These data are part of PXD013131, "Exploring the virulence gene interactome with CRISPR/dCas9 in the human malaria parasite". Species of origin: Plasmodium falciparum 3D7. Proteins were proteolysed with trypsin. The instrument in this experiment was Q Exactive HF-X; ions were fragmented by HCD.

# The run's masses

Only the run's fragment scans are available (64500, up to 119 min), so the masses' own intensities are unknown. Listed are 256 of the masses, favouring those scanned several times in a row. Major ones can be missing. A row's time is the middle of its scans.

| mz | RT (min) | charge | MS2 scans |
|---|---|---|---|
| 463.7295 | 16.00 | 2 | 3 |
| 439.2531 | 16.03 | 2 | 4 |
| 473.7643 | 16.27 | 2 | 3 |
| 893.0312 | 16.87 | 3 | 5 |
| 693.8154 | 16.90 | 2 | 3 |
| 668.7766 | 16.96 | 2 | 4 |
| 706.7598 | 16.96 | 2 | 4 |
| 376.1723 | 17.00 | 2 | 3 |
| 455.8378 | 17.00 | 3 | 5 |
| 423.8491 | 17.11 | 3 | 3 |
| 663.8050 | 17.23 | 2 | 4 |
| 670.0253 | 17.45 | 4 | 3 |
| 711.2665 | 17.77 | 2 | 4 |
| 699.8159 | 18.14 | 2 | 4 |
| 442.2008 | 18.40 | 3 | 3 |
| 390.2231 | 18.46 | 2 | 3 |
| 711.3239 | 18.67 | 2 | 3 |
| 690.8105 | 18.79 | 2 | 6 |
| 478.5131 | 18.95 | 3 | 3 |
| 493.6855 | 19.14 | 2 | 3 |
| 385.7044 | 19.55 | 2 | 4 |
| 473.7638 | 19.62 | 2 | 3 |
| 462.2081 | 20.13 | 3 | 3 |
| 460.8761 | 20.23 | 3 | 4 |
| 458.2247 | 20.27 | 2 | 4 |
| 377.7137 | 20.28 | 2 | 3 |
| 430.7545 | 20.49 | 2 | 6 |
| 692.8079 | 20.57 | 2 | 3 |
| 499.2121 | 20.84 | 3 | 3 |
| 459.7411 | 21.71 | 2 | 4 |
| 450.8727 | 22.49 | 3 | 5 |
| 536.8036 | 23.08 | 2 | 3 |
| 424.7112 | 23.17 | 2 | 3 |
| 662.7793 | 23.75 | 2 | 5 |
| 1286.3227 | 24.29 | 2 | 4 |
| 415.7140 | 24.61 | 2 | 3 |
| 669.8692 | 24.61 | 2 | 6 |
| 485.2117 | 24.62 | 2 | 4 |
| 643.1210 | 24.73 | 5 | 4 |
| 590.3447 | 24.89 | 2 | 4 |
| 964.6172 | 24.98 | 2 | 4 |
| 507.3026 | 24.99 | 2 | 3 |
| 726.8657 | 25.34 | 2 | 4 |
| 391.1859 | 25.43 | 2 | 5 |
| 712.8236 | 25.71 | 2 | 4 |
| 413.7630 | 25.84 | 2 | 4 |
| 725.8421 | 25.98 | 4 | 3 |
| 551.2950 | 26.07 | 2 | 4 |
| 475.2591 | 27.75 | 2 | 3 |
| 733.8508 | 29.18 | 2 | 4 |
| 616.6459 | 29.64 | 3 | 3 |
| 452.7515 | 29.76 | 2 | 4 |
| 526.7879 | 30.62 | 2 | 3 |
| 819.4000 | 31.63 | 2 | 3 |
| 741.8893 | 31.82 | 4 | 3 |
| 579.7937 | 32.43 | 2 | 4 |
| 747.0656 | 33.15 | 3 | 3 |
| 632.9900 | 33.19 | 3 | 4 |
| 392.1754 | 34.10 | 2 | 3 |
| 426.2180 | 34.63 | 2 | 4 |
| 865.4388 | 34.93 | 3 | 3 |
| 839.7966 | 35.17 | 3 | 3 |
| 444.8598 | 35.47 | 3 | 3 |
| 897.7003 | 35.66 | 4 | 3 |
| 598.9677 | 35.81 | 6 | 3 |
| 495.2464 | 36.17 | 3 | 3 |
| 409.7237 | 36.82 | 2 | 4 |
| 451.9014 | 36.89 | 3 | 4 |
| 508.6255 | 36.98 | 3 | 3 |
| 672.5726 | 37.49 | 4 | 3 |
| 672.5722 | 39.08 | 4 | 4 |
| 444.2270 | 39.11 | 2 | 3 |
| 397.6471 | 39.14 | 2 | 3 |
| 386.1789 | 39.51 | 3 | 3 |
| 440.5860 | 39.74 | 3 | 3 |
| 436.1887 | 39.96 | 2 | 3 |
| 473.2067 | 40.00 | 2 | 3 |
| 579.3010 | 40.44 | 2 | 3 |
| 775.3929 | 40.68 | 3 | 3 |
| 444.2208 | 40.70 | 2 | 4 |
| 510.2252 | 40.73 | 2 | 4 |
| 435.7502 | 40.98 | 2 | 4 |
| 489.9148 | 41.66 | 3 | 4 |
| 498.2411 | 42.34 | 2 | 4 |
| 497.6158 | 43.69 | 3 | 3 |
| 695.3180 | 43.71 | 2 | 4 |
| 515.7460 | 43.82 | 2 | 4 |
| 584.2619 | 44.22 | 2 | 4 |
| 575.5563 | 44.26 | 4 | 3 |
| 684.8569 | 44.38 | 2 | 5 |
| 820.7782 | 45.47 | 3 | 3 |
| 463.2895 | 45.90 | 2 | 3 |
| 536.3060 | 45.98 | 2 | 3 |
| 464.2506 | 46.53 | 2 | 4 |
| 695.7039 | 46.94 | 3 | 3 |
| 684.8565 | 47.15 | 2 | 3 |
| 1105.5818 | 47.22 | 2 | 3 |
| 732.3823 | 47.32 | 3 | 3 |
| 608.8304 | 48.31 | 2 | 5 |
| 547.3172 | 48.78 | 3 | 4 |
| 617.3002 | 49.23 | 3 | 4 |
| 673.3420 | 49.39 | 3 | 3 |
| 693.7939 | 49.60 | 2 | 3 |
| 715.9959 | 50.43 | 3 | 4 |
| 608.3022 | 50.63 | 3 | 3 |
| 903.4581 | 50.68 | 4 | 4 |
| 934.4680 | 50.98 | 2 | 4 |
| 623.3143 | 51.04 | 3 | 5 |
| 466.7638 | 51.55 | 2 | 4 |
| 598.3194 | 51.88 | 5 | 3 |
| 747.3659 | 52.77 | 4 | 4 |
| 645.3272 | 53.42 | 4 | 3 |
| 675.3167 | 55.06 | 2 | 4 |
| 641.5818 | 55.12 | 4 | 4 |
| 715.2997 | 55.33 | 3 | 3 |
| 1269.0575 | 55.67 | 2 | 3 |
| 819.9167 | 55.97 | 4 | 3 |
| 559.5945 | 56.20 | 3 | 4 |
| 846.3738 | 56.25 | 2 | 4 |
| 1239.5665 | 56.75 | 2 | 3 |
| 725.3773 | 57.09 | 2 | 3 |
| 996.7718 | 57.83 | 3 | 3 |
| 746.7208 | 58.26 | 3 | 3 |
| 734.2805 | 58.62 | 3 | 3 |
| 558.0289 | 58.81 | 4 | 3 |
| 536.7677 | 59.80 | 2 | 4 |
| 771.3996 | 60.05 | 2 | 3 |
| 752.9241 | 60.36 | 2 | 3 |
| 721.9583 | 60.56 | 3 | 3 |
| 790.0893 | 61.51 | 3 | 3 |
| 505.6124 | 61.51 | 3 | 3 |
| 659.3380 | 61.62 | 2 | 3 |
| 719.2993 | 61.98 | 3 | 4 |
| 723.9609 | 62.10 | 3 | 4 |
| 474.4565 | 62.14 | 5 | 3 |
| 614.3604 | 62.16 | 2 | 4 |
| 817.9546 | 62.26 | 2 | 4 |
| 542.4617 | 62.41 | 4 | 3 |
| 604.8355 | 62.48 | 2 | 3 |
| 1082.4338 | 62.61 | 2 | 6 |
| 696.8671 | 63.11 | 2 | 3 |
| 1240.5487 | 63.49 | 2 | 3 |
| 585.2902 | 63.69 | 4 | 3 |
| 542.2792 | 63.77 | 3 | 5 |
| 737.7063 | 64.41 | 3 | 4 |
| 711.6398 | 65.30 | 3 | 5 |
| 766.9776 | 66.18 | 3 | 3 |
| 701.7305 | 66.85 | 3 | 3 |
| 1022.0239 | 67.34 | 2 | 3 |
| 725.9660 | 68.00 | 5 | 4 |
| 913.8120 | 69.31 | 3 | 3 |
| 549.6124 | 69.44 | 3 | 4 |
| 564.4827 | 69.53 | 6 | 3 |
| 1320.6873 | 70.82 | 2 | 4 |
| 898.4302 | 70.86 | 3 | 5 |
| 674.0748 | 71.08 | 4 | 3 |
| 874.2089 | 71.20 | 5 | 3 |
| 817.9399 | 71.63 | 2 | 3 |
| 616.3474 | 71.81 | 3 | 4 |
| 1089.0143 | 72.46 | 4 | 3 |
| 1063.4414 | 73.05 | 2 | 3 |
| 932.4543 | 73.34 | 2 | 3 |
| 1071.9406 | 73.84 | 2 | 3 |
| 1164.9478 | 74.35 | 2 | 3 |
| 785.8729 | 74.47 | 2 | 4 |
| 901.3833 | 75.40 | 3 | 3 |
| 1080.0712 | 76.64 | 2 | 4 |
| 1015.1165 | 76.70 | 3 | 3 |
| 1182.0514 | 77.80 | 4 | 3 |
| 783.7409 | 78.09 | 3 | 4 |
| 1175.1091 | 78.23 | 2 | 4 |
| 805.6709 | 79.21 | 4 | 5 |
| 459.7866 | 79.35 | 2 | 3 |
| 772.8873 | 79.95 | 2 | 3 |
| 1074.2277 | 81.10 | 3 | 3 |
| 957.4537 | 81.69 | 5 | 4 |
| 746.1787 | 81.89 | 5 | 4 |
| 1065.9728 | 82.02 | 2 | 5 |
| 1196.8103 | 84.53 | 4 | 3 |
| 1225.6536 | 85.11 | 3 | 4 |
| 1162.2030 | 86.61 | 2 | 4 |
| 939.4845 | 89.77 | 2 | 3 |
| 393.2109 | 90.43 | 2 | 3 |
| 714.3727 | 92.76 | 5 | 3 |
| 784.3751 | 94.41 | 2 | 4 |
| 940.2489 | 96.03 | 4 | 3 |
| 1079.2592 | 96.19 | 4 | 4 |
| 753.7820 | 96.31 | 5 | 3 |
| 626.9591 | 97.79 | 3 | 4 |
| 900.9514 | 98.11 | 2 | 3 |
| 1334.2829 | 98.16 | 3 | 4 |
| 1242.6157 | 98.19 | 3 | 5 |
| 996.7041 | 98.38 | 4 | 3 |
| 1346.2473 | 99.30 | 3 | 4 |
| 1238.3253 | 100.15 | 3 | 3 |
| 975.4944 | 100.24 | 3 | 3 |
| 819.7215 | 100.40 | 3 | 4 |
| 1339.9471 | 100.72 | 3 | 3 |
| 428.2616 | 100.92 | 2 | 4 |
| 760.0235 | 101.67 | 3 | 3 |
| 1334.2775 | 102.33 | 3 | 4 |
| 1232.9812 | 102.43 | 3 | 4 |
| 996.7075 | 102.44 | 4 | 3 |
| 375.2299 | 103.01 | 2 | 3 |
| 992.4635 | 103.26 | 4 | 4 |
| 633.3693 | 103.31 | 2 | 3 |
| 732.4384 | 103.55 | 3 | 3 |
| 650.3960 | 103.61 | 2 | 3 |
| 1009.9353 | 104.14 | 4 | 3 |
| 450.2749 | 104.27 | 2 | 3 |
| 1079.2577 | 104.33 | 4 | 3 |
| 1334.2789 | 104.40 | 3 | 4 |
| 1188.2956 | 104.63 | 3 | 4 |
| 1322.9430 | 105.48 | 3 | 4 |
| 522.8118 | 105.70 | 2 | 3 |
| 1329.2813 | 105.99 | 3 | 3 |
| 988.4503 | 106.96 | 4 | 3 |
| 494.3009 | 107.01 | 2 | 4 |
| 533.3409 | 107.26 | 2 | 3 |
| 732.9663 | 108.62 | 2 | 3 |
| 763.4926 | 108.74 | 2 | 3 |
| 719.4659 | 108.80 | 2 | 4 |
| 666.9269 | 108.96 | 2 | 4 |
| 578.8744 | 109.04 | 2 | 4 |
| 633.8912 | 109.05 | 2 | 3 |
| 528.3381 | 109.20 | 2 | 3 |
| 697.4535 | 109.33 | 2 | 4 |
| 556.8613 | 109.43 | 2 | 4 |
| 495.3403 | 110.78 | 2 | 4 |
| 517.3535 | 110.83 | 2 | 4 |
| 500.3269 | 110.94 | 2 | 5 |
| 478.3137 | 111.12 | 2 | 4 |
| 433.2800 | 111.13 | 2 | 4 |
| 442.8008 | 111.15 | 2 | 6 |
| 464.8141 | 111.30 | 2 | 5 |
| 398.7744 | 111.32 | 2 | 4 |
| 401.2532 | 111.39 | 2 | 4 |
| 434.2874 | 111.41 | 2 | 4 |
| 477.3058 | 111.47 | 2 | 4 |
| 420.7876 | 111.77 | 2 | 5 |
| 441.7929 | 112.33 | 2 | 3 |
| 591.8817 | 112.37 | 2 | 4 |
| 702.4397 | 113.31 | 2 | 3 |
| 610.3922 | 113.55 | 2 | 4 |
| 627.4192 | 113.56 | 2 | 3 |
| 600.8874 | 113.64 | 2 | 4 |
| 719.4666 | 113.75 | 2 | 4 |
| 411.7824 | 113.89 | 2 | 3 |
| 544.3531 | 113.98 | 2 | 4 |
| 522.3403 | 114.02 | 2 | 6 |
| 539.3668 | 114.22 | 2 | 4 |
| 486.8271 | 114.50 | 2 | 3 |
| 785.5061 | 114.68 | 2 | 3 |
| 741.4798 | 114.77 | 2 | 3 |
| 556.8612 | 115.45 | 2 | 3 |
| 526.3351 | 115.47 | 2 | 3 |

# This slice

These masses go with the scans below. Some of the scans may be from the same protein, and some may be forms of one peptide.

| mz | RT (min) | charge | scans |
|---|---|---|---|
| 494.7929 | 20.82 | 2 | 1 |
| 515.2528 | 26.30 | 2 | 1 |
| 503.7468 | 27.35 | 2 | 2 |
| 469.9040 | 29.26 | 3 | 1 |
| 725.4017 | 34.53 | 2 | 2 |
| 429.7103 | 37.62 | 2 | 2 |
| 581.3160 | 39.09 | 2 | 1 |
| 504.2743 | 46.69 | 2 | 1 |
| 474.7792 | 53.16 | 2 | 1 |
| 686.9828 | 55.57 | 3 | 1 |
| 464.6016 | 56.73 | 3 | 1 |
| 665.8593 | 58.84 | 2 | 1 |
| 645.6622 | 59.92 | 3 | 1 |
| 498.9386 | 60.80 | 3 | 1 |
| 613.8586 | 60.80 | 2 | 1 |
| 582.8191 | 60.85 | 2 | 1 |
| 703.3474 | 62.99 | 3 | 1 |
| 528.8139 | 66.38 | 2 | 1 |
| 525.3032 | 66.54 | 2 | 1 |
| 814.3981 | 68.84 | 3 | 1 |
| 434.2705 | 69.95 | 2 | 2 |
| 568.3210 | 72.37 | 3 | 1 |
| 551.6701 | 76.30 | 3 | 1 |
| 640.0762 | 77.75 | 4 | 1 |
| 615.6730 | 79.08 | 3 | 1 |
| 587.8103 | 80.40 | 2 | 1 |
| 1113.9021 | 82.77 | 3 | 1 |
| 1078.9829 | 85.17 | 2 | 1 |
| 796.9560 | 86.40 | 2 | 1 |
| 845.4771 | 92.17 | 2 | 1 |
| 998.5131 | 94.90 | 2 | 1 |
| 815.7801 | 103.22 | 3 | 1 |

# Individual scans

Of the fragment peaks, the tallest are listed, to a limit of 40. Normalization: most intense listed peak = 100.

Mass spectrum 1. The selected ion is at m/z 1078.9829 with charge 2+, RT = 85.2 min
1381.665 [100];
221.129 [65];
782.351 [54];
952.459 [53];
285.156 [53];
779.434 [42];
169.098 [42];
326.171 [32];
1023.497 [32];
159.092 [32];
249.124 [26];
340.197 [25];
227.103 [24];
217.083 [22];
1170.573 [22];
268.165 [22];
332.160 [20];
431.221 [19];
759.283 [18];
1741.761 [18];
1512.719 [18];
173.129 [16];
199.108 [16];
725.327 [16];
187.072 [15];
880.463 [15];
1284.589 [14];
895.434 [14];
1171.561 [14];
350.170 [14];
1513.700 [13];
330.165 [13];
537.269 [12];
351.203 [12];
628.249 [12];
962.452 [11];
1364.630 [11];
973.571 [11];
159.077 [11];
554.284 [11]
Plausible peptides:
1. LGNMGGDMPNFAGLGGMDQFK (near certain, 99%)
Protein: HSP90 co-chaperone p23 (PF3D7_1453700, Q8IKU1)
Marked peaks:
1381.665  y13
782.351  y7
952.459  y9
285.156  b3
1023.497  y10
1170.573  y11
759.283  b8-NH3
1741.761  y17
1512.719  y14
725.327  y6
1284.589  y12
895.434  y8
537.269  y4
628.249  b7-NH3
1364.630  y13-NH3

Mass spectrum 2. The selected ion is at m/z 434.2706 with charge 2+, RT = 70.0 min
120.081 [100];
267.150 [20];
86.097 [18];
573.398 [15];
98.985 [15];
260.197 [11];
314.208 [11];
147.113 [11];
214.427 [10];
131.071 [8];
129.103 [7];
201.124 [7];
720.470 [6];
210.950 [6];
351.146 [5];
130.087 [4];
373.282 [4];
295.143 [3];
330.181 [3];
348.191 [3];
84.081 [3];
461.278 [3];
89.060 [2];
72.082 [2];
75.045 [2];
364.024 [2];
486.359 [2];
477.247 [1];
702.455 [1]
Plausible peptides:
1. FFSLIIK (very likely, 95%)
Protein: FACT complex subunit SSRP1 (PF3D7_1441400, Q8IL56)
Marked peaks:
120.081  immonium F
267.150  a2
86.097  immonium L/I
573.398  y5
260.197  y2
314.208  internal-SLI
147.113  y1
129.103  y1-H2O
201.124  internal-SL
720.470  y6
130.087  y1-NH3
373.282  y3
295.143  b2
330.181  internal-FSL-H2O
348.191  internal-FSL
84.081  immonium K-NH3
461.278  internal-FSLI
477.247  b4-H2O
702.455  y6-H2O

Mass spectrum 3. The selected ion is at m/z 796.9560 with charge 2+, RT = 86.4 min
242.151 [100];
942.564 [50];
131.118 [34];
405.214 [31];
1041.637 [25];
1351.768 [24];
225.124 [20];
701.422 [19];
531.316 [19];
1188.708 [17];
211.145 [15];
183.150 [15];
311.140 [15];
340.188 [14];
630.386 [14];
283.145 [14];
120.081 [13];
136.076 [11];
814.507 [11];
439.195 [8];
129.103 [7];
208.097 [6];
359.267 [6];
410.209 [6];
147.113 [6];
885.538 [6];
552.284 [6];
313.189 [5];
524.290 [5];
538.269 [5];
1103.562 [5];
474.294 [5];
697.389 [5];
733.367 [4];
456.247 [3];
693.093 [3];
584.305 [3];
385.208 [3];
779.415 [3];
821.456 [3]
Plausible peptides:
1. LQYFVGAIAVGDLVK (near certain, 99%)
Protein: CCT-beta (PF3D7_0306800, O97247)
Marked peaks:
242.151  b2
942.564  y10
405.214  b3
1041.637  y11
1351.768  y13
225.124  b2-NH3
701.422  y7
531.316  y5
1188.708  y12
311.140  internal-YF
630.386  y6
283.145  internal-YF-CO
120.081  immonium F
136.076  immonium Y
814.507  y8
129.103  y1-H2O
359.267  y3
410.209  internal-YFV
147.113  y1
885.538  y9
552.284  b4
313.189  internal-GAIA
524.290  a4
538.269  internal-QYFV
474.294  y4
385.208  internal-VGDL
779.415  b7

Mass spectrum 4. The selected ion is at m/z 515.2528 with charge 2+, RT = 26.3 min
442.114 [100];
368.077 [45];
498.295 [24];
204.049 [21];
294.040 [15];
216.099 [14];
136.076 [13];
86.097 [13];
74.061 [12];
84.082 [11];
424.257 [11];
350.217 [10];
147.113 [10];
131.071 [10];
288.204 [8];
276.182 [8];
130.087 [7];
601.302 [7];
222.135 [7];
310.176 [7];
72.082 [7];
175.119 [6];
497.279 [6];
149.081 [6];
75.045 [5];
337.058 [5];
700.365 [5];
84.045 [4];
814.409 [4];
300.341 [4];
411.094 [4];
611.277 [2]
Plausible peptides:
1. TNNVYQYK (near certain, 99%)
Protein: FACT complex subunit SSRP1 (PF3D7_1441400, Q8IL56)
Marked peaks:
216.099  b2
136.076  immonium Y
74.061  a1
84.082  immonium K-NH3
147.113  y1
130.087  y1-NH3
601.302  y4
310.176  y2
72.082  immonium V
700.365  y5
84.045  immonium Q-NH3
814.409  y6

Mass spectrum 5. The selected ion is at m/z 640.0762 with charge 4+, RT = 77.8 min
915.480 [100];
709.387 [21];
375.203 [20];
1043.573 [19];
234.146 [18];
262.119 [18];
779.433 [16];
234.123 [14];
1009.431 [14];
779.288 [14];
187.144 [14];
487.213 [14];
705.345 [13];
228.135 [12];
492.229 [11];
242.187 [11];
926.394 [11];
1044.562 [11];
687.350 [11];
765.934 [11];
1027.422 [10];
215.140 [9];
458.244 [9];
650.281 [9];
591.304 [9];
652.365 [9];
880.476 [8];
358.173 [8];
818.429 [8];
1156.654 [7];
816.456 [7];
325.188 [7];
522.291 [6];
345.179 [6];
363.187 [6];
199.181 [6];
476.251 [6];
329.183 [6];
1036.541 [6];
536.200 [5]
Plausible peptides:
1. DKNEYEFTLNFLKPINVEESK (near certain, 99%)
Protein: HSP90 co-chaperone p23 (PF3D7_1453700, Q8IKU1)
Marked peaks:
915.480  y8
709.387  y12++
375.203  internal-LNF
1043.573  y9
234.146  y2
262.119  internal-NF
234.123  internal-NF-CO
1009.431  b8-H2O
187.144  internal-TL-CO
487.213  b4
705.345  y6
228.135  internal-LN
492.229  y4
242.187  internal-LK
926.394  b7
765.934  y13++
1027.422  b8
215.140  internal-TL
458.244  y8++
650.281  b5
591.304  y5
652.365  y11++
358.173  b3
818.429  y7
1156.654  y10
816.456  y14++
325.188  internal-PIN
522.291  y9++
345.179  y3-H2O
363.187  y3
476.251  internal-FTLN
329.183  internal-TLN
536.200  internal-NEYE

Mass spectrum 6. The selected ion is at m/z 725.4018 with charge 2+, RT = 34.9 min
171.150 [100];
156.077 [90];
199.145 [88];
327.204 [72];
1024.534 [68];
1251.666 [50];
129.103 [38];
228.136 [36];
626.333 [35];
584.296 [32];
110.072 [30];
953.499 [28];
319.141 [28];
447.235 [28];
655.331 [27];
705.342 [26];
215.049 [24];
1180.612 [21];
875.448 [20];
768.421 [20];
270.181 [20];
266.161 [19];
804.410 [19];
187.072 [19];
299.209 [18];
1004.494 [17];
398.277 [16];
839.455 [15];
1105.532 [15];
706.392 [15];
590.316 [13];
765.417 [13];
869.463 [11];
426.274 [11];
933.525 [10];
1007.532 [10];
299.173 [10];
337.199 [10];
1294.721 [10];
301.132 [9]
Plausible peptides: no reliable match

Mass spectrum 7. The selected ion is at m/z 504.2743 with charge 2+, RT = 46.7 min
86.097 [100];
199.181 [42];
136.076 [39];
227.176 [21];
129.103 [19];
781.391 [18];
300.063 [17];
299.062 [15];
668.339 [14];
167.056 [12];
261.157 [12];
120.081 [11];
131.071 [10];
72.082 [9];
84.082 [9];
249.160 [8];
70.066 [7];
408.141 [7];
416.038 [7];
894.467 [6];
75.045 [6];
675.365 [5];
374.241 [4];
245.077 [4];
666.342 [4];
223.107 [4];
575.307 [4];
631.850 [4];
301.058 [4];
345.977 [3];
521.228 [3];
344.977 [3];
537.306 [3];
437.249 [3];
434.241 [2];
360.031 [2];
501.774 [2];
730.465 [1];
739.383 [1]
Plausible peptides:
1. ILDEYINK (very likely, 95%)
Protein: Protein SEY1 homolog (SEY1, Q8ILT5)
Marked peaks:
86.097  immonium L/I
199.181  a2
136.076  immonium Y
227.176  b2
129.103  y1-H2O
261.157  y2
84.082  immonium K-NH3
408.141  internal-DEY
894.467  y7
374.241  y3
245.077  internal-DE
666.342  y5
521.228  internal-LDEY
537.306  y4

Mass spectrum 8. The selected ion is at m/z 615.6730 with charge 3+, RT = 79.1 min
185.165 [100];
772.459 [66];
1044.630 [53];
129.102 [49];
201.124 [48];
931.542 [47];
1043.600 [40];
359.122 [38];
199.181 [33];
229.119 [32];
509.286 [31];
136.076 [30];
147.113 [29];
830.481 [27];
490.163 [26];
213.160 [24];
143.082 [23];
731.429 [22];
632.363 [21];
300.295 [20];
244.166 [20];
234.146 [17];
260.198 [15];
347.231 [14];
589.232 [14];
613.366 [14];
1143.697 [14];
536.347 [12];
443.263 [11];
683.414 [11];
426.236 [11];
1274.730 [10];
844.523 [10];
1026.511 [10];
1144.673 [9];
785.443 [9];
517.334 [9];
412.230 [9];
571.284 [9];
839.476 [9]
Plausible peptides:
1. LVDDQMVLSLVDEKLK (near certain, 99%)
Protein: Adenylate kinase 1 (AK1, Q8IJV6)
Marked peaks:
185.165  a2
1044.630  y9
129.102  y1-H2O
931.542  y8
359.122  internal-DDQ
147.113  y1
490.163  internal-DDQM
213.160  b2
731.429  y6
632.363  y5
260.198  y2
1143.697  y10
1274.730  y11
844.523  y7
517.334  y4

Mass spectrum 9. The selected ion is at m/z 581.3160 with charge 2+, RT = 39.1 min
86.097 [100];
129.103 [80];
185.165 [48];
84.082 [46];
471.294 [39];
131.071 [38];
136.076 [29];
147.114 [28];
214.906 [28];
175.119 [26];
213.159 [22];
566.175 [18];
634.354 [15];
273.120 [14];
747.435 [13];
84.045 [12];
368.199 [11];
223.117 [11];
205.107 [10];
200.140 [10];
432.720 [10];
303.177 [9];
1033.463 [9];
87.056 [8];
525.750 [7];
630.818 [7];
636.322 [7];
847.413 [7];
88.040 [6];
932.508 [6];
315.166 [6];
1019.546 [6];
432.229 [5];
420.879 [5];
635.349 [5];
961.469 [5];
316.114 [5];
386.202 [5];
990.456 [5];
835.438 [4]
Plausible peptides:
1. AASGQLYPLNK (near certain, 99%)
Protein: FACT complex subunit SSRP1 (PF3D7_1441400, Q8IL56)
Marked peaks:
86.097  immonium L/I
129.103  y1-H2O
84.082  immonium K-NH3
471.294  y4
136.076  immonium Y
147.114  y1
634.354  y5
273.120  internal-SGQ
747.435  y6
84.045  immonium Q-NH3
87.056  immonium N
932.508  y8
1019.546  y9
386.202  internal-SGQL

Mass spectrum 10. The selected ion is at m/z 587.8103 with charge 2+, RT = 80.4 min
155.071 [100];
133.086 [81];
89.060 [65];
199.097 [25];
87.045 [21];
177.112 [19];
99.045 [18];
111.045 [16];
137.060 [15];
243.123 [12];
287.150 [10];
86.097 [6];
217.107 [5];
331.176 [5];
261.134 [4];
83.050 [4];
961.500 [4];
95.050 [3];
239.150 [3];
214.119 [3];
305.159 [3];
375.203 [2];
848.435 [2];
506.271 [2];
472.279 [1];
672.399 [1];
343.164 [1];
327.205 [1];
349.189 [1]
Plausible peptides:
1. NVLDNILDMK (very likely, 90%)
Protein: Coronin (PF3D7_1251200, Q8I4S2)
Marked peaks:
86.097  immonium L/I
961.500  y8
214.119  b2
848.435  y7
506.271  y4
327.205  b3

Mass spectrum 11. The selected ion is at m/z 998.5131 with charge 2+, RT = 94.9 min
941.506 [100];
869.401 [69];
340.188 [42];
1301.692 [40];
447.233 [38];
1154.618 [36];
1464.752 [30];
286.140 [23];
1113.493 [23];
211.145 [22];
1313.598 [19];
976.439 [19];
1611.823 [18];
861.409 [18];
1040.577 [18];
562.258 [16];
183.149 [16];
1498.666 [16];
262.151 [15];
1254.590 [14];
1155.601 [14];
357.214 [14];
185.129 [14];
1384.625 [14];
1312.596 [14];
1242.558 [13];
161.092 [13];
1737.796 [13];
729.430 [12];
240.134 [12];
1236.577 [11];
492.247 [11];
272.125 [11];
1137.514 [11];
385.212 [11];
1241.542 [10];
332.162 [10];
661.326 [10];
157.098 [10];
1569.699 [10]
Plausible peptides:
1. LDGVFYFNVPDEVLVNR (near certain, 99%)
Protein: Adenylate kinase 1 (AK1, Q8IJV6)
Marked peaks:
941.506  y8
1301.692  y11
1154.618  y10
1464.752  y12
286.140  b3
1611.823  y13
1040.577  y9
357.214  a4
729.430  y6
272.125  internal-DGV
385.212  b4

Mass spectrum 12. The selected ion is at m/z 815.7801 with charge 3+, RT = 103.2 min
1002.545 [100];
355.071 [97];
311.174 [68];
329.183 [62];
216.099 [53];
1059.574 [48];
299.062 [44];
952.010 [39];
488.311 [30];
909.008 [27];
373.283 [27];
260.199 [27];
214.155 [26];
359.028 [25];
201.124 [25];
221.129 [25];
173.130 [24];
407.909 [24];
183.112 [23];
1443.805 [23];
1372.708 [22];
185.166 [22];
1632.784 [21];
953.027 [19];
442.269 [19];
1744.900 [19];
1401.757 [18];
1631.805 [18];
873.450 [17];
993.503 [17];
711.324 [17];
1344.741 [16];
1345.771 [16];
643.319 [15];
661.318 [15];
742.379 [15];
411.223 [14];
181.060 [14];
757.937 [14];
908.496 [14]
Plausible peptides:
1. LSQITSATEAVEMILRVDDIIK (near certain, 99%)
Protein: CCT-beta (PF3D7_0306800, O97247)
Marked peaks:
1002.545  y18++
311.174  b3-H2O
329.183  b3
216.099  internal-SQ
952.010  y17++
488.311  y4
373.283  y3
260.199  y2
201.124  b2
173.130  a2
183.112  b2-H2O
1443.805  y12
442.269  b4
1344.741  y11
757.937  y13++
908.496  y16++

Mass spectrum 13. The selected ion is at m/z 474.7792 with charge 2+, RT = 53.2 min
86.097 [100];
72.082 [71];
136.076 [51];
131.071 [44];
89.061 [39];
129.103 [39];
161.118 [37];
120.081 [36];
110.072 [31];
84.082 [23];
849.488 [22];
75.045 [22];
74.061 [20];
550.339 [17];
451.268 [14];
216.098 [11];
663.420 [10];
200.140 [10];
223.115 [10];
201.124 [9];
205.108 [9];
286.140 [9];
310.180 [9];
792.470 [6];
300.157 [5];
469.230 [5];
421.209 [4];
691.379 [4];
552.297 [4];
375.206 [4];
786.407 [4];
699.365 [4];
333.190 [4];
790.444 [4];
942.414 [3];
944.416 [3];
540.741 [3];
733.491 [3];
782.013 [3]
Plausible peptides:
1. VGELVYLR (near certain, 99%)
Protein: Uncharacterized protein (PF3D7_1237200, Q8I551)
Marked peaks:
86.097  immonium L/I
72.082  immonium V
136.076  immonium Y
129.103  a2
849.488  y7
550.339  y4
451.268  y3
663.420  y5
286.140  b3
792.470  y6
300.157  internal-GEL

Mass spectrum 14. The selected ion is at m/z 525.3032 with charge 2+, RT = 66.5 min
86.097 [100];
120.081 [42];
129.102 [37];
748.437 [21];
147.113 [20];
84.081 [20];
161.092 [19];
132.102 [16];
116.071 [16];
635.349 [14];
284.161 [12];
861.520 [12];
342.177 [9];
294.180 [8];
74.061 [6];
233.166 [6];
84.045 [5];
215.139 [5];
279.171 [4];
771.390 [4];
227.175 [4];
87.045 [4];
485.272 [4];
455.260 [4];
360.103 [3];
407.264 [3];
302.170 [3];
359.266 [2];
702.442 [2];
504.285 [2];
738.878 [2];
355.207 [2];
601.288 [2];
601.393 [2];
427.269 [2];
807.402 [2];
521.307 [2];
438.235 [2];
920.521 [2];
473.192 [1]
Plausible peptides:
1. STLLNNLFK (near certain, 99%)
Protein: Protein SEY1 homolog (SEY1, Q8ILT5)
Marked peaks:
86.097  immonium L/I
120.081  immonium F
129.102  y1-H2O
748.437  y6
147.113  y1
84.081  immonium K-NH3
161.092  a2
635.349  y5
284.161  b3-H2O
861.520  y7
342.177  internal-LNN
294.180  y2
74.061  immonium T
215.139  internal-TL
227.175  internal-LL
455.260  internal-LLNN
407.264  y3
302.170  b3
504.285  y4-NH3
521.307  y4

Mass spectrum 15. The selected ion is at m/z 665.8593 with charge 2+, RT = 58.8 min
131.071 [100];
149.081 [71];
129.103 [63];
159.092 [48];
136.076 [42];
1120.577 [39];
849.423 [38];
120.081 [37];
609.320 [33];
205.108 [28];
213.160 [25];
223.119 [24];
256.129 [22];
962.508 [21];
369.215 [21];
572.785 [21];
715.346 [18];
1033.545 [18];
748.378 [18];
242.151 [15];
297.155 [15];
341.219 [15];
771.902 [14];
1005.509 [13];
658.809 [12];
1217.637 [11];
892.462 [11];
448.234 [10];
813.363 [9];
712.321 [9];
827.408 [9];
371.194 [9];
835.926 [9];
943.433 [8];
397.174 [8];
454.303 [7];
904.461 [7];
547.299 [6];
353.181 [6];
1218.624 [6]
Plausible peptides:
1. IPSALTNSVSWR (near certain, 99%)
Protein: AP-1 complex subunit mu-1 (PF3D7_1311400, Q8IEK4)
Marked peaks:
159.092  immonium W
1120.577  y10
849.423  y7
609.320  y11++
256.129  internal-PSA
962.508  y8
369.215  b4
1033.545  y9
748.378  y6
341.219  a4
1217.637  y11
448.234  y3
547.299  y4

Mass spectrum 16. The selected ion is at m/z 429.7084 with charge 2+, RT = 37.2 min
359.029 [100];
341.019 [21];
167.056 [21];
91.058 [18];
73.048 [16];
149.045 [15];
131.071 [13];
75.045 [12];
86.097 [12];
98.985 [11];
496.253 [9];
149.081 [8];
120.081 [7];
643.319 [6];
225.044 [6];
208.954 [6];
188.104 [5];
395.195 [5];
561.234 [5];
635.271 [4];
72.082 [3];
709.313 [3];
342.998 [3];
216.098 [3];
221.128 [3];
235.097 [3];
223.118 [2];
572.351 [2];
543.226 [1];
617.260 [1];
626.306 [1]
Plausible peptides:
1. NTFSFSR (toss-up, 50%)
Protein: Protein SEY1 homolog (SEY1, Q8ILT5), if the peptide is right
Marked peaks:
496.253  y4
120.081  immonium F
643.319  y5
188.104  a2
216.098  b2
626.306  y5-NH3

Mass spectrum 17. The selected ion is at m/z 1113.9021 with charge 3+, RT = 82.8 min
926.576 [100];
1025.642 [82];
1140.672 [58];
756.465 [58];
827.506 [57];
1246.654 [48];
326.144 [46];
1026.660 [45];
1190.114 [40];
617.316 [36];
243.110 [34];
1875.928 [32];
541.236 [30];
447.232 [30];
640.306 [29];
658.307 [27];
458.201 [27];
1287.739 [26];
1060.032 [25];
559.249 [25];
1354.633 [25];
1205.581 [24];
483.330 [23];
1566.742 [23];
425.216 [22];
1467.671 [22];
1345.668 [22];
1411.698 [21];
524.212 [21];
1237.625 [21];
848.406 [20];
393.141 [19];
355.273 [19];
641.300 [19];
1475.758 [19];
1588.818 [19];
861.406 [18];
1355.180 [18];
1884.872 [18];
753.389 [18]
Plausible peptides:
1. KIIGASSVAVVDFGEDSAEKDFLLSQNQTVTA (very likely, 90%)
Protein: Small ribosomal subunit protein eS12 (RPS12, O97249)
Marked peaks:
926.576  b10
1025.642  b11
1140.672  b12
756.465  b8
827.506  b9
1246.654  b24++
1190.114  b23++
243.110  internal-QN
1875.928  b19
458.201  internal-SQNQ
1287.739  b13
1060.032  b21++
483.330  b5
1345.668  b26-NH3++
1237.625  b24-H2O++
848.406  y8
355.273  b3
1588.818  b16

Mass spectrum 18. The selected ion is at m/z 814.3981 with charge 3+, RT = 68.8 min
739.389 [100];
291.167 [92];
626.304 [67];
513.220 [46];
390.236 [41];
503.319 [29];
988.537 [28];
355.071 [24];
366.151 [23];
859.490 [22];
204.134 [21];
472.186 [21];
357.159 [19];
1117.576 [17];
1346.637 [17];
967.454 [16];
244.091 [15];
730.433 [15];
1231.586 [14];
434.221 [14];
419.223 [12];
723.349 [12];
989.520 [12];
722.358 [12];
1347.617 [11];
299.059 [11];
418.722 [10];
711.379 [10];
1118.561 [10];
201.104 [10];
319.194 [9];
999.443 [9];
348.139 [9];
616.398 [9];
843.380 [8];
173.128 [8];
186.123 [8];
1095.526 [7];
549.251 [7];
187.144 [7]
Plausible peptides:
1. NNHFILPMQDNEEENILVSGK (near certain, 99%)
Protein: Uncharacterized protein (PF3D7_1237200, Q8I551)
Marked peaks:
739.389  b6
291.167  y3
626.304  b5
513.220  b4
390.236  y4
503.319  y5
988.537  y9
366.151  b3
859.490  y8
204.134  y2
472.186  internal-PMQD
357.159  internal-PMQ
1117.576  y10
1346.637  y12
244.091  internal-QD
730.433  y7
722.358  b6-NH3
418.722  b7++
348.139  b3-H2O
616.398  y6
843.380  y15-NH3++
186.123  y2-H2O
1095.526  b9

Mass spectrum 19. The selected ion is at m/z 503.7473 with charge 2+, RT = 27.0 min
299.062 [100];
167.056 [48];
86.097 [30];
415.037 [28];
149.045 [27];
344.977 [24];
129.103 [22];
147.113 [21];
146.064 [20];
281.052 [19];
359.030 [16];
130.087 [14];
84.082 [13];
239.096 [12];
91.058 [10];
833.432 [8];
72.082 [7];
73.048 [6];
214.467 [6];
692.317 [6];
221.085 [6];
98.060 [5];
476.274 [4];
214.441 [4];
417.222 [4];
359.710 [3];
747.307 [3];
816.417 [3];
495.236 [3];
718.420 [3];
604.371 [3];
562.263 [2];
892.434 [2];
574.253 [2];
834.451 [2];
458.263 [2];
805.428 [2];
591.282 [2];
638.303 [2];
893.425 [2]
Plausible peptides:
1. (+42.01)-MDNKESIK (near certain, 99%)
Protein: 26S protease regulatory subunit 10B, putative (PF3D7_1306400, Q8IEQ1)
Marked peaks:
86.097  immonium L/I
129.103  y1-H2O
147.113  y1
146.064  a1
130.087  y1-NH3
84.082  immonium K-NH3
833.432  y7
476.274  y4
417.222  y7++
359.710  y6++
747.307  b6
816.417  y7-NH3
495.236  precursor-NH3++
718.420  y6
604.371  y5
458.263  y4-H2O

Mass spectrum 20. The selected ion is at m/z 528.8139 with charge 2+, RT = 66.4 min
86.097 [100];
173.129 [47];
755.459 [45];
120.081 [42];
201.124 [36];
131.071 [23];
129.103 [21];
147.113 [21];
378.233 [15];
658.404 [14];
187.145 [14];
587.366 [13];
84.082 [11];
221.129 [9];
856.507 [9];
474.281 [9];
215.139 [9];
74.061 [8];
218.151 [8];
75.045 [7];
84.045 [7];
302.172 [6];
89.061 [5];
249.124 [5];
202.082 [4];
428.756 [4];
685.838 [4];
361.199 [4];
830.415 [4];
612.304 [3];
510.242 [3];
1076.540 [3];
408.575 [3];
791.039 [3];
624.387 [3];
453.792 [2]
Plausible peptides:
1. SLTPAIIWR (near certain, 99%)
Protein: Uncharacterized protein (PF3D7_1237200, Q8I551)
Marked peaks:
86.097  immonium L/I
173.129  a2
755.459  y6
201.124  b2
378.233  y6++
658.404  y5
187.145  internal-LT-CO
587.366  y4
856.507  y7
474.281  y3
215.139  internal-LT
74.061  immonium T
302.172  b3
428.756  y7++
361.199  y2

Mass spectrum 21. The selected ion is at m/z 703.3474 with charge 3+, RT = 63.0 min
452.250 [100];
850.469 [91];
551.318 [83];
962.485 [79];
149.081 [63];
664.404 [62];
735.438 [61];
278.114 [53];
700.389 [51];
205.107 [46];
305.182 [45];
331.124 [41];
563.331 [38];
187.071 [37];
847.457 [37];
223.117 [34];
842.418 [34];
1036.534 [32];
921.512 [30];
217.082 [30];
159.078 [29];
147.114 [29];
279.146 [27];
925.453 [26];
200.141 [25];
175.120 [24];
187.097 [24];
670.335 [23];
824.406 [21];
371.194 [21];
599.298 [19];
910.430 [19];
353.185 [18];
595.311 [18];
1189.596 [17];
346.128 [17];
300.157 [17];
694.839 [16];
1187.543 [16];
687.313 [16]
Plausible peptides:
1. YNLAHATATEDADALVFGTK (near certain, 99%)
Protein: Flap endonuclease 1 (FEN1, Q7K734)
Marked peaks:
452.250  y4
850.469  y8
551.318  y5
664.404  y6
735.438  y7
278.114  b2
305.182  y3
187.071  internal-DA
842.418  b8
1036.534  y10
921.512  y9
159.078  internal-GT
147.114  y1
925.453  b9-H2O
670.335  b6
824.406  b8-H2O
371.194  internal-ADAL
599.298  b5
346.128  internal-TED
300.157  internal-DAL
1187.543  b11
687.313  b13++

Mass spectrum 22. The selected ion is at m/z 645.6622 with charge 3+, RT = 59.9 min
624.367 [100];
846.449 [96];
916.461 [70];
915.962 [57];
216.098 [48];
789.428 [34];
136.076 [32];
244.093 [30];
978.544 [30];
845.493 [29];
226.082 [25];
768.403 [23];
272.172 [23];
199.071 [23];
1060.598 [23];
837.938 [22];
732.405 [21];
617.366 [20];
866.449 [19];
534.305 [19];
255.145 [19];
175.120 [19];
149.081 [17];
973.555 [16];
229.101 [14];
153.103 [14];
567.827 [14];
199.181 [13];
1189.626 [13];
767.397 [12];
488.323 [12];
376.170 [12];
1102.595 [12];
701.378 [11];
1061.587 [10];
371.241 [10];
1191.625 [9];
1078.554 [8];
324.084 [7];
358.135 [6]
Plausible peptides:
1. NENNTDIRPISFYVPR (near certain, 99%)
Protein: Coronin (PF3D7_1251200, Q8I4S2)
Marked peaks:
624.367  y10++
846.449  y14++
216.098  a2
789.428  y13++
136.076  immonium Y
244.093  b2
978.544  y8
226.082  b2-H2O
768.403  y6
272.172  y2
837.938  y14-NH3++
732.405  y12++
534.305  y4
255.145  y2-NH3
175.120  y1
567.827  y9++
371.241  y3
358.135  b3

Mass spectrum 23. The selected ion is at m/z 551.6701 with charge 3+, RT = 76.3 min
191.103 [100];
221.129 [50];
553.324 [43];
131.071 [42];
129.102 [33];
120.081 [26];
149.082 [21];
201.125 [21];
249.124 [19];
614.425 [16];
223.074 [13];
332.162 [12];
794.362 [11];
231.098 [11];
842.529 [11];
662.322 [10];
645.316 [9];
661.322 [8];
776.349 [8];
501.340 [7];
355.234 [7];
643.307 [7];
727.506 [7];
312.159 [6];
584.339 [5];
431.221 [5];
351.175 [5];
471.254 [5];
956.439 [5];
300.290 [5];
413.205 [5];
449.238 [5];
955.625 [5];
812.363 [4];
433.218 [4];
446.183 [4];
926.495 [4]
Plausible peptides:
1. IKDNLNLDLIQIIK (very likely, 90%)
Protein: CCT-beta (PF3D7_0306800, O97247)
Marked peaks:
129.102  y1-H2O
614.425  y5
842.529  y7
501.340  y4
727.506  y6
584.339  b5
471.254  b4
955.625  y8
926.495  b8

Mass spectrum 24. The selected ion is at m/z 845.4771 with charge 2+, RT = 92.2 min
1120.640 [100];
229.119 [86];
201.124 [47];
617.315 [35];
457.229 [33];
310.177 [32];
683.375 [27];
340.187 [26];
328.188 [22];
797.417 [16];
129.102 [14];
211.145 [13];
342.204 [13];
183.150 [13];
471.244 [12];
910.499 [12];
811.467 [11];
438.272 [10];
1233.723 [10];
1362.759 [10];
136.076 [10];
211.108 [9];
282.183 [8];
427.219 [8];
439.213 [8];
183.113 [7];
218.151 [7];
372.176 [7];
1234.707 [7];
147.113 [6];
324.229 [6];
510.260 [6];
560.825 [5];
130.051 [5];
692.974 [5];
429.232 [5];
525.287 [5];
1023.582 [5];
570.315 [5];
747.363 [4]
Plausible peptides:
1. EVVELPILNPYLYK (near certain, 99%)
Protein: 26S protease regulatory subunit 10B, putative (PF3D7_1306400, Q8IEQ1)
Marked peaks:
1120.640  y9
229.119  b2
201.124  a2
457.229  b4
310.177  y2
683.375  y5
340.187  internal-ELP
328.188  b3
797.417  y6
129.102  y1-H2O
211.145  internal-LP
342.204  internal-VEL
183.150  internal-LP-CO
910.499  y7
438.272  internal-PILN
1233.723  y10
1362.759  y11
136.076  immonium Y
211.108  b2-H2O
439.213  b4-H2O
147.113  y1
324.229  internal-LPI
560.825  y9++
429.232  a4
1023.582  y8
570.315  b5

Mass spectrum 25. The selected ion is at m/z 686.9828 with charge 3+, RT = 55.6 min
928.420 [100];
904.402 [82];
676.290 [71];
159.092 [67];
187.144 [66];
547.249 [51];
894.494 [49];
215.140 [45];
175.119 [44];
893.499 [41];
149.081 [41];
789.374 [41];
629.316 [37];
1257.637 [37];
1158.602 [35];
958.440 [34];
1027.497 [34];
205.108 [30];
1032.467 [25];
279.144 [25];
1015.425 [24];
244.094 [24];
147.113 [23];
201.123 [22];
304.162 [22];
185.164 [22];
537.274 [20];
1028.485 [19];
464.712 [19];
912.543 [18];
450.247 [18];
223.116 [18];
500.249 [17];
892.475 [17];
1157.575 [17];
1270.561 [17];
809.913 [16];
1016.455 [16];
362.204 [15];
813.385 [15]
Plausible peptides:
1. VNVHSFEDVQDLENEER (near certain, 99%)
Protein: CCT-beta (PF3D7_0306800, O97247)
Marked peaks:
928.420  b8
904.402  y7
676.290  y5
547.249  y4
175.119  y1
789.374  y6
1027.497  b9
1032.467  y8
1015.425  y8-NH3
244.094  internal-QD
304.162  y2
537.274  b5
464.712  b8++
450.247  b4
1270.561  b11
813.385  b7

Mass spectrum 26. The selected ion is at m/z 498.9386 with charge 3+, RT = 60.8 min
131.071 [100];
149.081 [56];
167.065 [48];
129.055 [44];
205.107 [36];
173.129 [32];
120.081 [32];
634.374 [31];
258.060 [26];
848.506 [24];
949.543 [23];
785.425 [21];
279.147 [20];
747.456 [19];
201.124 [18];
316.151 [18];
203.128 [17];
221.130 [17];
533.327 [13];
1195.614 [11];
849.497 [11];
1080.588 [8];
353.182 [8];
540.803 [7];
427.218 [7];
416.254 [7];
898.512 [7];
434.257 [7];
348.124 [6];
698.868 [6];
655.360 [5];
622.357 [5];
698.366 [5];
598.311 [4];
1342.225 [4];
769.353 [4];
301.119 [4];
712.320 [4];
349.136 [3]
Plausible peptides:
1. VSLDMTTLTVMKR (near certain, 99%)
Protein: 26S protease regulatory subunit 10B, putative (PF3D7_1306400, Q8IEQ1)
Marked peaks:
634.374  y5
848.506  y7
949.543  y8
747.456  y6
316.151  internal-SLD
533.327  y4
1195.614  y10
1080.588  y9
540.803  y9++
434.257  y3
348.124  internal-DMT
698.868  y12++ isotope
698.366  y12++
598.311  y10++

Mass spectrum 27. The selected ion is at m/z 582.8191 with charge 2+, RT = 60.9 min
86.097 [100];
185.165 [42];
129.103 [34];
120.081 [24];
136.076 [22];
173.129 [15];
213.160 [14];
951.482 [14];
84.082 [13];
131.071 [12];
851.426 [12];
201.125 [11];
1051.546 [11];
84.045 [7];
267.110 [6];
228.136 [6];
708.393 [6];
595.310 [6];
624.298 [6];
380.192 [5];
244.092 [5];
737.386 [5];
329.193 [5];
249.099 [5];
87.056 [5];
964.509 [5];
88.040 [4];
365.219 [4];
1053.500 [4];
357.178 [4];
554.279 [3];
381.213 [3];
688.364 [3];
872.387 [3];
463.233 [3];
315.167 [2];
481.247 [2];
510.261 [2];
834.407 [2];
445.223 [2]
Plausible peptides:
1. ISININEFSK (very likely, 95%)
Protein: Uncharacterized protein (PF3D7_1237200, Q8I551)
Marked peaks:
86.097  immonium L/I
129.103  y1-H2O
120.081  immonium F
173.129  a2
84.082  immonium K-NH3
851.426  y7
201.125  b2
1051.546  y9
84.045  immonium E-H2O
228.136  internal-IN
624.298  y5
244.092  internal-NE
737.386  y6
87.056  immonium N
964.509  y8
357.178  internal-INE
381.213  y3
315.167  internal-SIN
510.261  y4
834.407  y7-NH3

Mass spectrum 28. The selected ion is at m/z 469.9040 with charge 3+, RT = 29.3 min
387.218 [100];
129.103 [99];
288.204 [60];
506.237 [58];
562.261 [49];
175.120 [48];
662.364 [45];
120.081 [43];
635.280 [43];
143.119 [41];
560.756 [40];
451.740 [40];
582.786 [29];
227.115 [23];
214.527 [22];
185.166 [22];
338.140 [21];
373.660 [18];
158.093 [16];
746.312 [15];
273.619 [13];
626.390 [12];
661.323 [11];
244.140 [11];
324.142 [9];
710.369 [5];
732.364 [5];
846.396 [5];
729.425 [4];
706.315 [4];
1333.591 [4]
Plausible peptides:
1. SRFDEAREELR (near certain, 99%)
Protein: Small GTP-binding protein sar1 (PF3D7_0416800, Q8I1S0)
Marked peaks:
387.218  y6++
288.204  y2
506.237  b4
175.120  y1
120.081  immonium F
635.280  b5
560.756  b9++
451.740  y7++
582.786  y9++
227.115  b2-NH3
158.093  y1-NH3
244.140  b2
706.315  b6

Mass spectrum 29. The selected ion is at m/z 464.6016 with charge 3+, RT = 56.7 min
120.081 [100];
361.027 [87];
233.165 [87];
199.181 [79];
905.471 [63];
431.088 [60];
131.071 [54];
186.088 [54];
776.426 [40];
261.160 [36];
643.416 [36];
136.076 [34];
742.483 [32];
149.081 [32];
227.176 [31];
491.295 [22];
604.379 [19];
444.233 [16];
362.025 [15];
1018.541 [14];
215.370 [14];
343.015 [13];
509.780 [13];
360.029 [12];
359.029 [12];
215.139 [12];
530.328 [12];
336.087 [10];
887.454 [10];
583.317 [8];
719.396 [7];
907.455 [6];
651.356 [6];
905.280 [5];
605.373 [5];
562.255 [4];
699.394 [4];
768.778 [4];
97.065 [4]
Plausible peptides:
1. ILFLEGDISTKR (near certain, 99%)
Protein: Coatomer subunit beta, putative (PF3D7_1429800, Q8ILG6)
Marked peaks:
120.081  immonium F
199.181  a2
905.471  y8
776.426  y7
227.176  b2
491.295  y4
604.379  y5
444.233  y8-H2O++
1018.541  y9
509.780  y9++
887.454  y8-H2O
583.317  y10++
719.396  y6

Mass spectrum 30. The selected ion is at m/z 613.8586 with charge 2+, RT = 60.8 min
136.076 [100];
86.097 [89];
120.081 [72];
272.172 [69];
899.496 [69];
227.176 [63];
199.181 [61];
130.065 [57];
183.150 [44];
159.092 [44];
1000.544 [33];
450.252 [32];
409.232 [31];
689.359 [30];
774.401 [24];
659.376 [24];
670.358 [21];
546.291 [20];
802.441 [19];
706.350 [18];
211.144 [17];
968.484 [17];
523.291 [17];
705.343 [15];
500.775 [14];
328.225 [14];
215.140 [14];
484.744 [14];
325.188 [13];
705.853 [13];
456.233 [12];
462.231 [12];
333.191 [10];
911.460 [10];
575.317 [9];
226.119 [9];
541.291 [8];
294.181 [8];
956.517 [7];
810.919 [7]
Plausible peptides:
1. ILTPLNIEGTR (near certain, 99%)
Protein: CCT-beta (PF3D7_0306800, O97247)
Marked peaks:
86.097  immonium L/I
899.496  y8
227.176  b2
199.181  a2
1000.544  y9
450.252  y8++
689.359  y6
802.441  y7
500.775  y9++
328.225  b3
325.188  internal-PLN
462.231  y4
333.191  y3
575.317  y5

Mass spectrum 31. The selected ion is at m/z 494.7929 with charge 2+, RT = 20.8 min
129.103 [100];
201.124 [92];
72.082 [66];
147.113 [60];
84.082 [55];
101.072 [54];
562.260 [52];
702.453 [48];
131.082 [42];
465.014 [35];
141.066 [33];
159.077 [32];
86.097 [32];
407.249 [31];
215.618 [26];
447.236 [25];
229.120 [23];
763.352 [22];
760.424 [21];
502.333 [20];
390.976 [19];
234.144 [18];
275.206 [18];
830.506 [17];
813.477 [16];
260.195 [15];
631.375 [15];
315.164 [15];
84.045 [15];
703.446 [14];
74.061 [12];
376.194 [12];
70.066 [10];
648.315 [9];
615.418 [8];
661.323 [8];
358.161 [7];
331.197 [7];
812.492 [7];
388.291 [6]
Plausible peptides:
1. GTQSLNLKK (near certain, 99%)
Protein: Adenylate kinase 1 (AK1, Q8IJV6)
Marked peaks:
129.103  y1-H2O
147.113  y1
84.082  immonium K-NH3
101.072  immonium Q
702.453  y6
131.082  a2
141.066  b2-H2O
159.077  b2
86.097  immonium L/I
407.249  y7-NH3++
502.333  y4
275.206  y2
830.506  y7
813.477  y7-NH3
315.164  internal-SLN
84.045  immonium Q-NH3
74.061  immonium T
615.418  y5
812.492  y7-H2O
388.291  y3

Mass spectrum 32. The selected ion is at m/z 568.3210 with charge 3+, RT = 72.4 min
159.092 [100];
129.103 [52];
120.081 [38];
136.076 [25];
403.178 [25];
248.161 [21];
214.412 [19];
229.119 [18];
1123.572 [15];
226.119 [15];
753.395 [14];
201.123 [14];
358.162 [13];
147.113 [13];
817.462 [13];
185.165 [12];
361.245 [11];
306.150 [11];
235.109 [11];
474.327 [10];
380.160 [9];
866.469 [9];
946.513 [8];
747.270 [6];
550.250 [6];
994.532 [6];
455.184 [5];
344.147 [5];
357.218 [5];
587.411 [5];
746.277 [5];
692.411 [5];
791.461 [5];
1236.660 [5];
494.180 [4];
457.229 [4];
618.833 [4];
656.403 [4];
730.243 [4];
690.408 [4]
Plausible peptides:
1. VSIKDLTEDDLLITK (near certain, 99%)
Protein: Coronin (PF3D7_1251200, Q8I4S2)
Marked peaks:
129.103  y1-H2O
248.161  y2
147.113  y1
817.462  y7
361.245  y3
474.327  y4
946.513  y8
550.250  b10-NH3++
587.411  y5
656.403  b6

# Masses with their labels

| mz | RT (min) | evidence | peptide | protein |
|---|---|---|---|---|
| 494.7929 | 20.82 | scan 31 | GTQSLNLKK | AK1 |
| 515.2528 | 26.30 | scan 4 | TNNVYQYK | FACT complex subunit SSRP1 (Q8IL56) |
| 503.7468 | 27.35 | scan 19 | (+42.01)-MDNKESIK | 26S protease regulatory subunit 10B, putative (Q8IEQ1) |
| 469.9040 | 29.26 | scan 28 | SRFDEAREELR | Small GTP-binding protein sar1 (Q8I1S0) |
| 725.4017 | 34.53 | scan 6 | no label | - |
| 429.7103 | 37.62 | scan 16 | NTFSFSR (only a guess) | SEY1, if the peptide is right |
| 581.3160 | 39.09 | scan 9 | AASGQLYPLNK | FACT complex subunit SSRP1 (Q8IL56) |
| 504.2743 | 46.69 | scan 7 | ILDEYINK | SEY1 |
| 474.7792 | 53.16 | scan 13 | VGELVYLR | Uncharacterized protein (Q8I551) |
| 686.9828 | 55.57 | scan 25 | VNVHSFEDVQDLENEER | CCT-beta (O97247) |
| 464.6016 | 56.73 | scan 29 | ILFLEGDISTKR | Coatomer subunit beta, putative (Q8ILG6) |
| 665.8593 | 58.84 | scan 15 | IPSALTNSVSWR | AP-1 complex subunit mu-1 (Q8IEK4) |
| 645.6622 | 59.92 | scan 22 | NENNTDIRPISFYVPR | Coronin (Q8I4S2) |
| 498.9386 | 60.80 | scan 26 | VSLDMTTLTVMKR | 26S protease regulatory subunit 10B, putative (Q8IEQ1) |
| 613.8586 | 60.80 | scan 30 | ILTPLNIEGTR | CCT-beta (O97247) |
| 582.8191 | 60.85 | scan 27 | ISININEFSK | Uncharacterized protein (Q8I551) |
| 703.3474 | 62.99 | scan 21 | YNLAHATATEDADALVFGTK | FEN1 |
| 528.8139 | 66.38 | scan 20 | SLTPAIIWR | Uncharacterized protein (Q8I551) |
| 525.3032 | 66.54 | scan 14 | STLLNNLFK | SEY1 |
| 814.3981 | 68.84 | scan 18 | NNHFILPMQDNEEENILVSGK | Uncharacterized protein (Q8I551) |
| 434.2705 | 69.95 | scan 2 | FFSLIIK | FACT complex subunit SSRP1 (Q8IL56) |
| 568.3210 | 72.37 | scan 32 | VSIKDLTEDDLLITK | Coronin (Q8I4S2) |
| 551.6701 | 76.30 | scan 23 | IKDNLNLDLIQIIK | CCT-beta (O97247) |
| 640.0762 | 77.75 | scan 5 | DKNEYEFTLNFLKPINVEESK | HSP90 co-chaperone p23 (Q8IKU1) |
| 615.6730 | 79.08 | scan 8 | LVDDQMVLSLVDEKLK | AK1 |
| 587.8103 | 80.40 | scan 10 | NVLDNILDMK | Coronin (Q8I4S2) |
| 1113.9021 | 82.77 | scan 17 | KIIGASSVAVVDFGEDSAEKDFLLSQNQTVTA | RPS12 |
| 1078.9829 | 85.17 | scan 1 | LGNMGGDMPNFAGLGGMDQFK | HSP90 co-chaperone p23 (Q8IKU1) |
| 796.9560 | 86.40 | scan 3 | LQYFVGAIAVGDLVK | CCT-beta (O97247) |
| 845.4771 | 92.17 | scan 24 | EVVELPILNPYLYK | 26S protease regulatory subunit 10B, putative (Q8IEQ1) |
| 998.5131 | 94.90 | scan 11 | LDGVFYFNVPDEVLVNR | AK1 |
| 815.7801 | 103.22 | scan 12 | LSQITSATEAVEMILRVDDIIK | CCT-beta (O97247) |

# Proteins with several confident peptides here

- Scans 1 and 5: 2 peptides of HSP90 co-chaperone p23 (PF3D7_1453700, Q8IKU1). These scans cover residues 44-64 and 190-210 of its 275 residues.
- Scans 2, 4 and 9: 3 peptides of FACT complex subunit SSRP1 (PF3D7_1441400, Q8IL56). These scans cover residues 44-51, 359-369 and 402-408 of its 506 residues.
- Scans 3, 12, 23, 25 and 30: 5 peptides of CCT-beta (PF3D7_0306800, O97247). These scans cover residues 24-38, 49-59, 192-205, 258-274 and 503-524 of its 533 residues.
- Scans 7 and 14: 2 peptides of Protein SEY1 homolog (SEY1, Q8ILT5). These scans cover residues 51-59 and 203-210 of its 937 residues. Scan 16 may belong here too.
- Scans 8, 11 and 31: 3 peptides of Adenylate kinase 1 (AK1, Q8IJV6). These scans cover residues 42-50, 86-101 and 135-151 of its 242 residues.
- Scans 10, 22 and 32: 3 peptides of Coronin (PF3D7_1251200, Q8I4S2). These scans cover residues 333-348, 385-399 and 584-593 of its 602 residues.
- Scans 13, 18, 20 and 27: 4 peptides of Uncharacterized protein (PF3D7_1237200, Q8I551). These scans cover residues 323-330, 1195-1203, 1221-1241 and 1841-1850 of its 1915 residues.
- Scans 19, 24 and 26: 3 peptides of 26S protease regulatory subunit 10B, putative (PF3D7_1306400, Q8IEQ1). These scans cover residues 1-8, 96-108 and 151-164 of its 393 residues.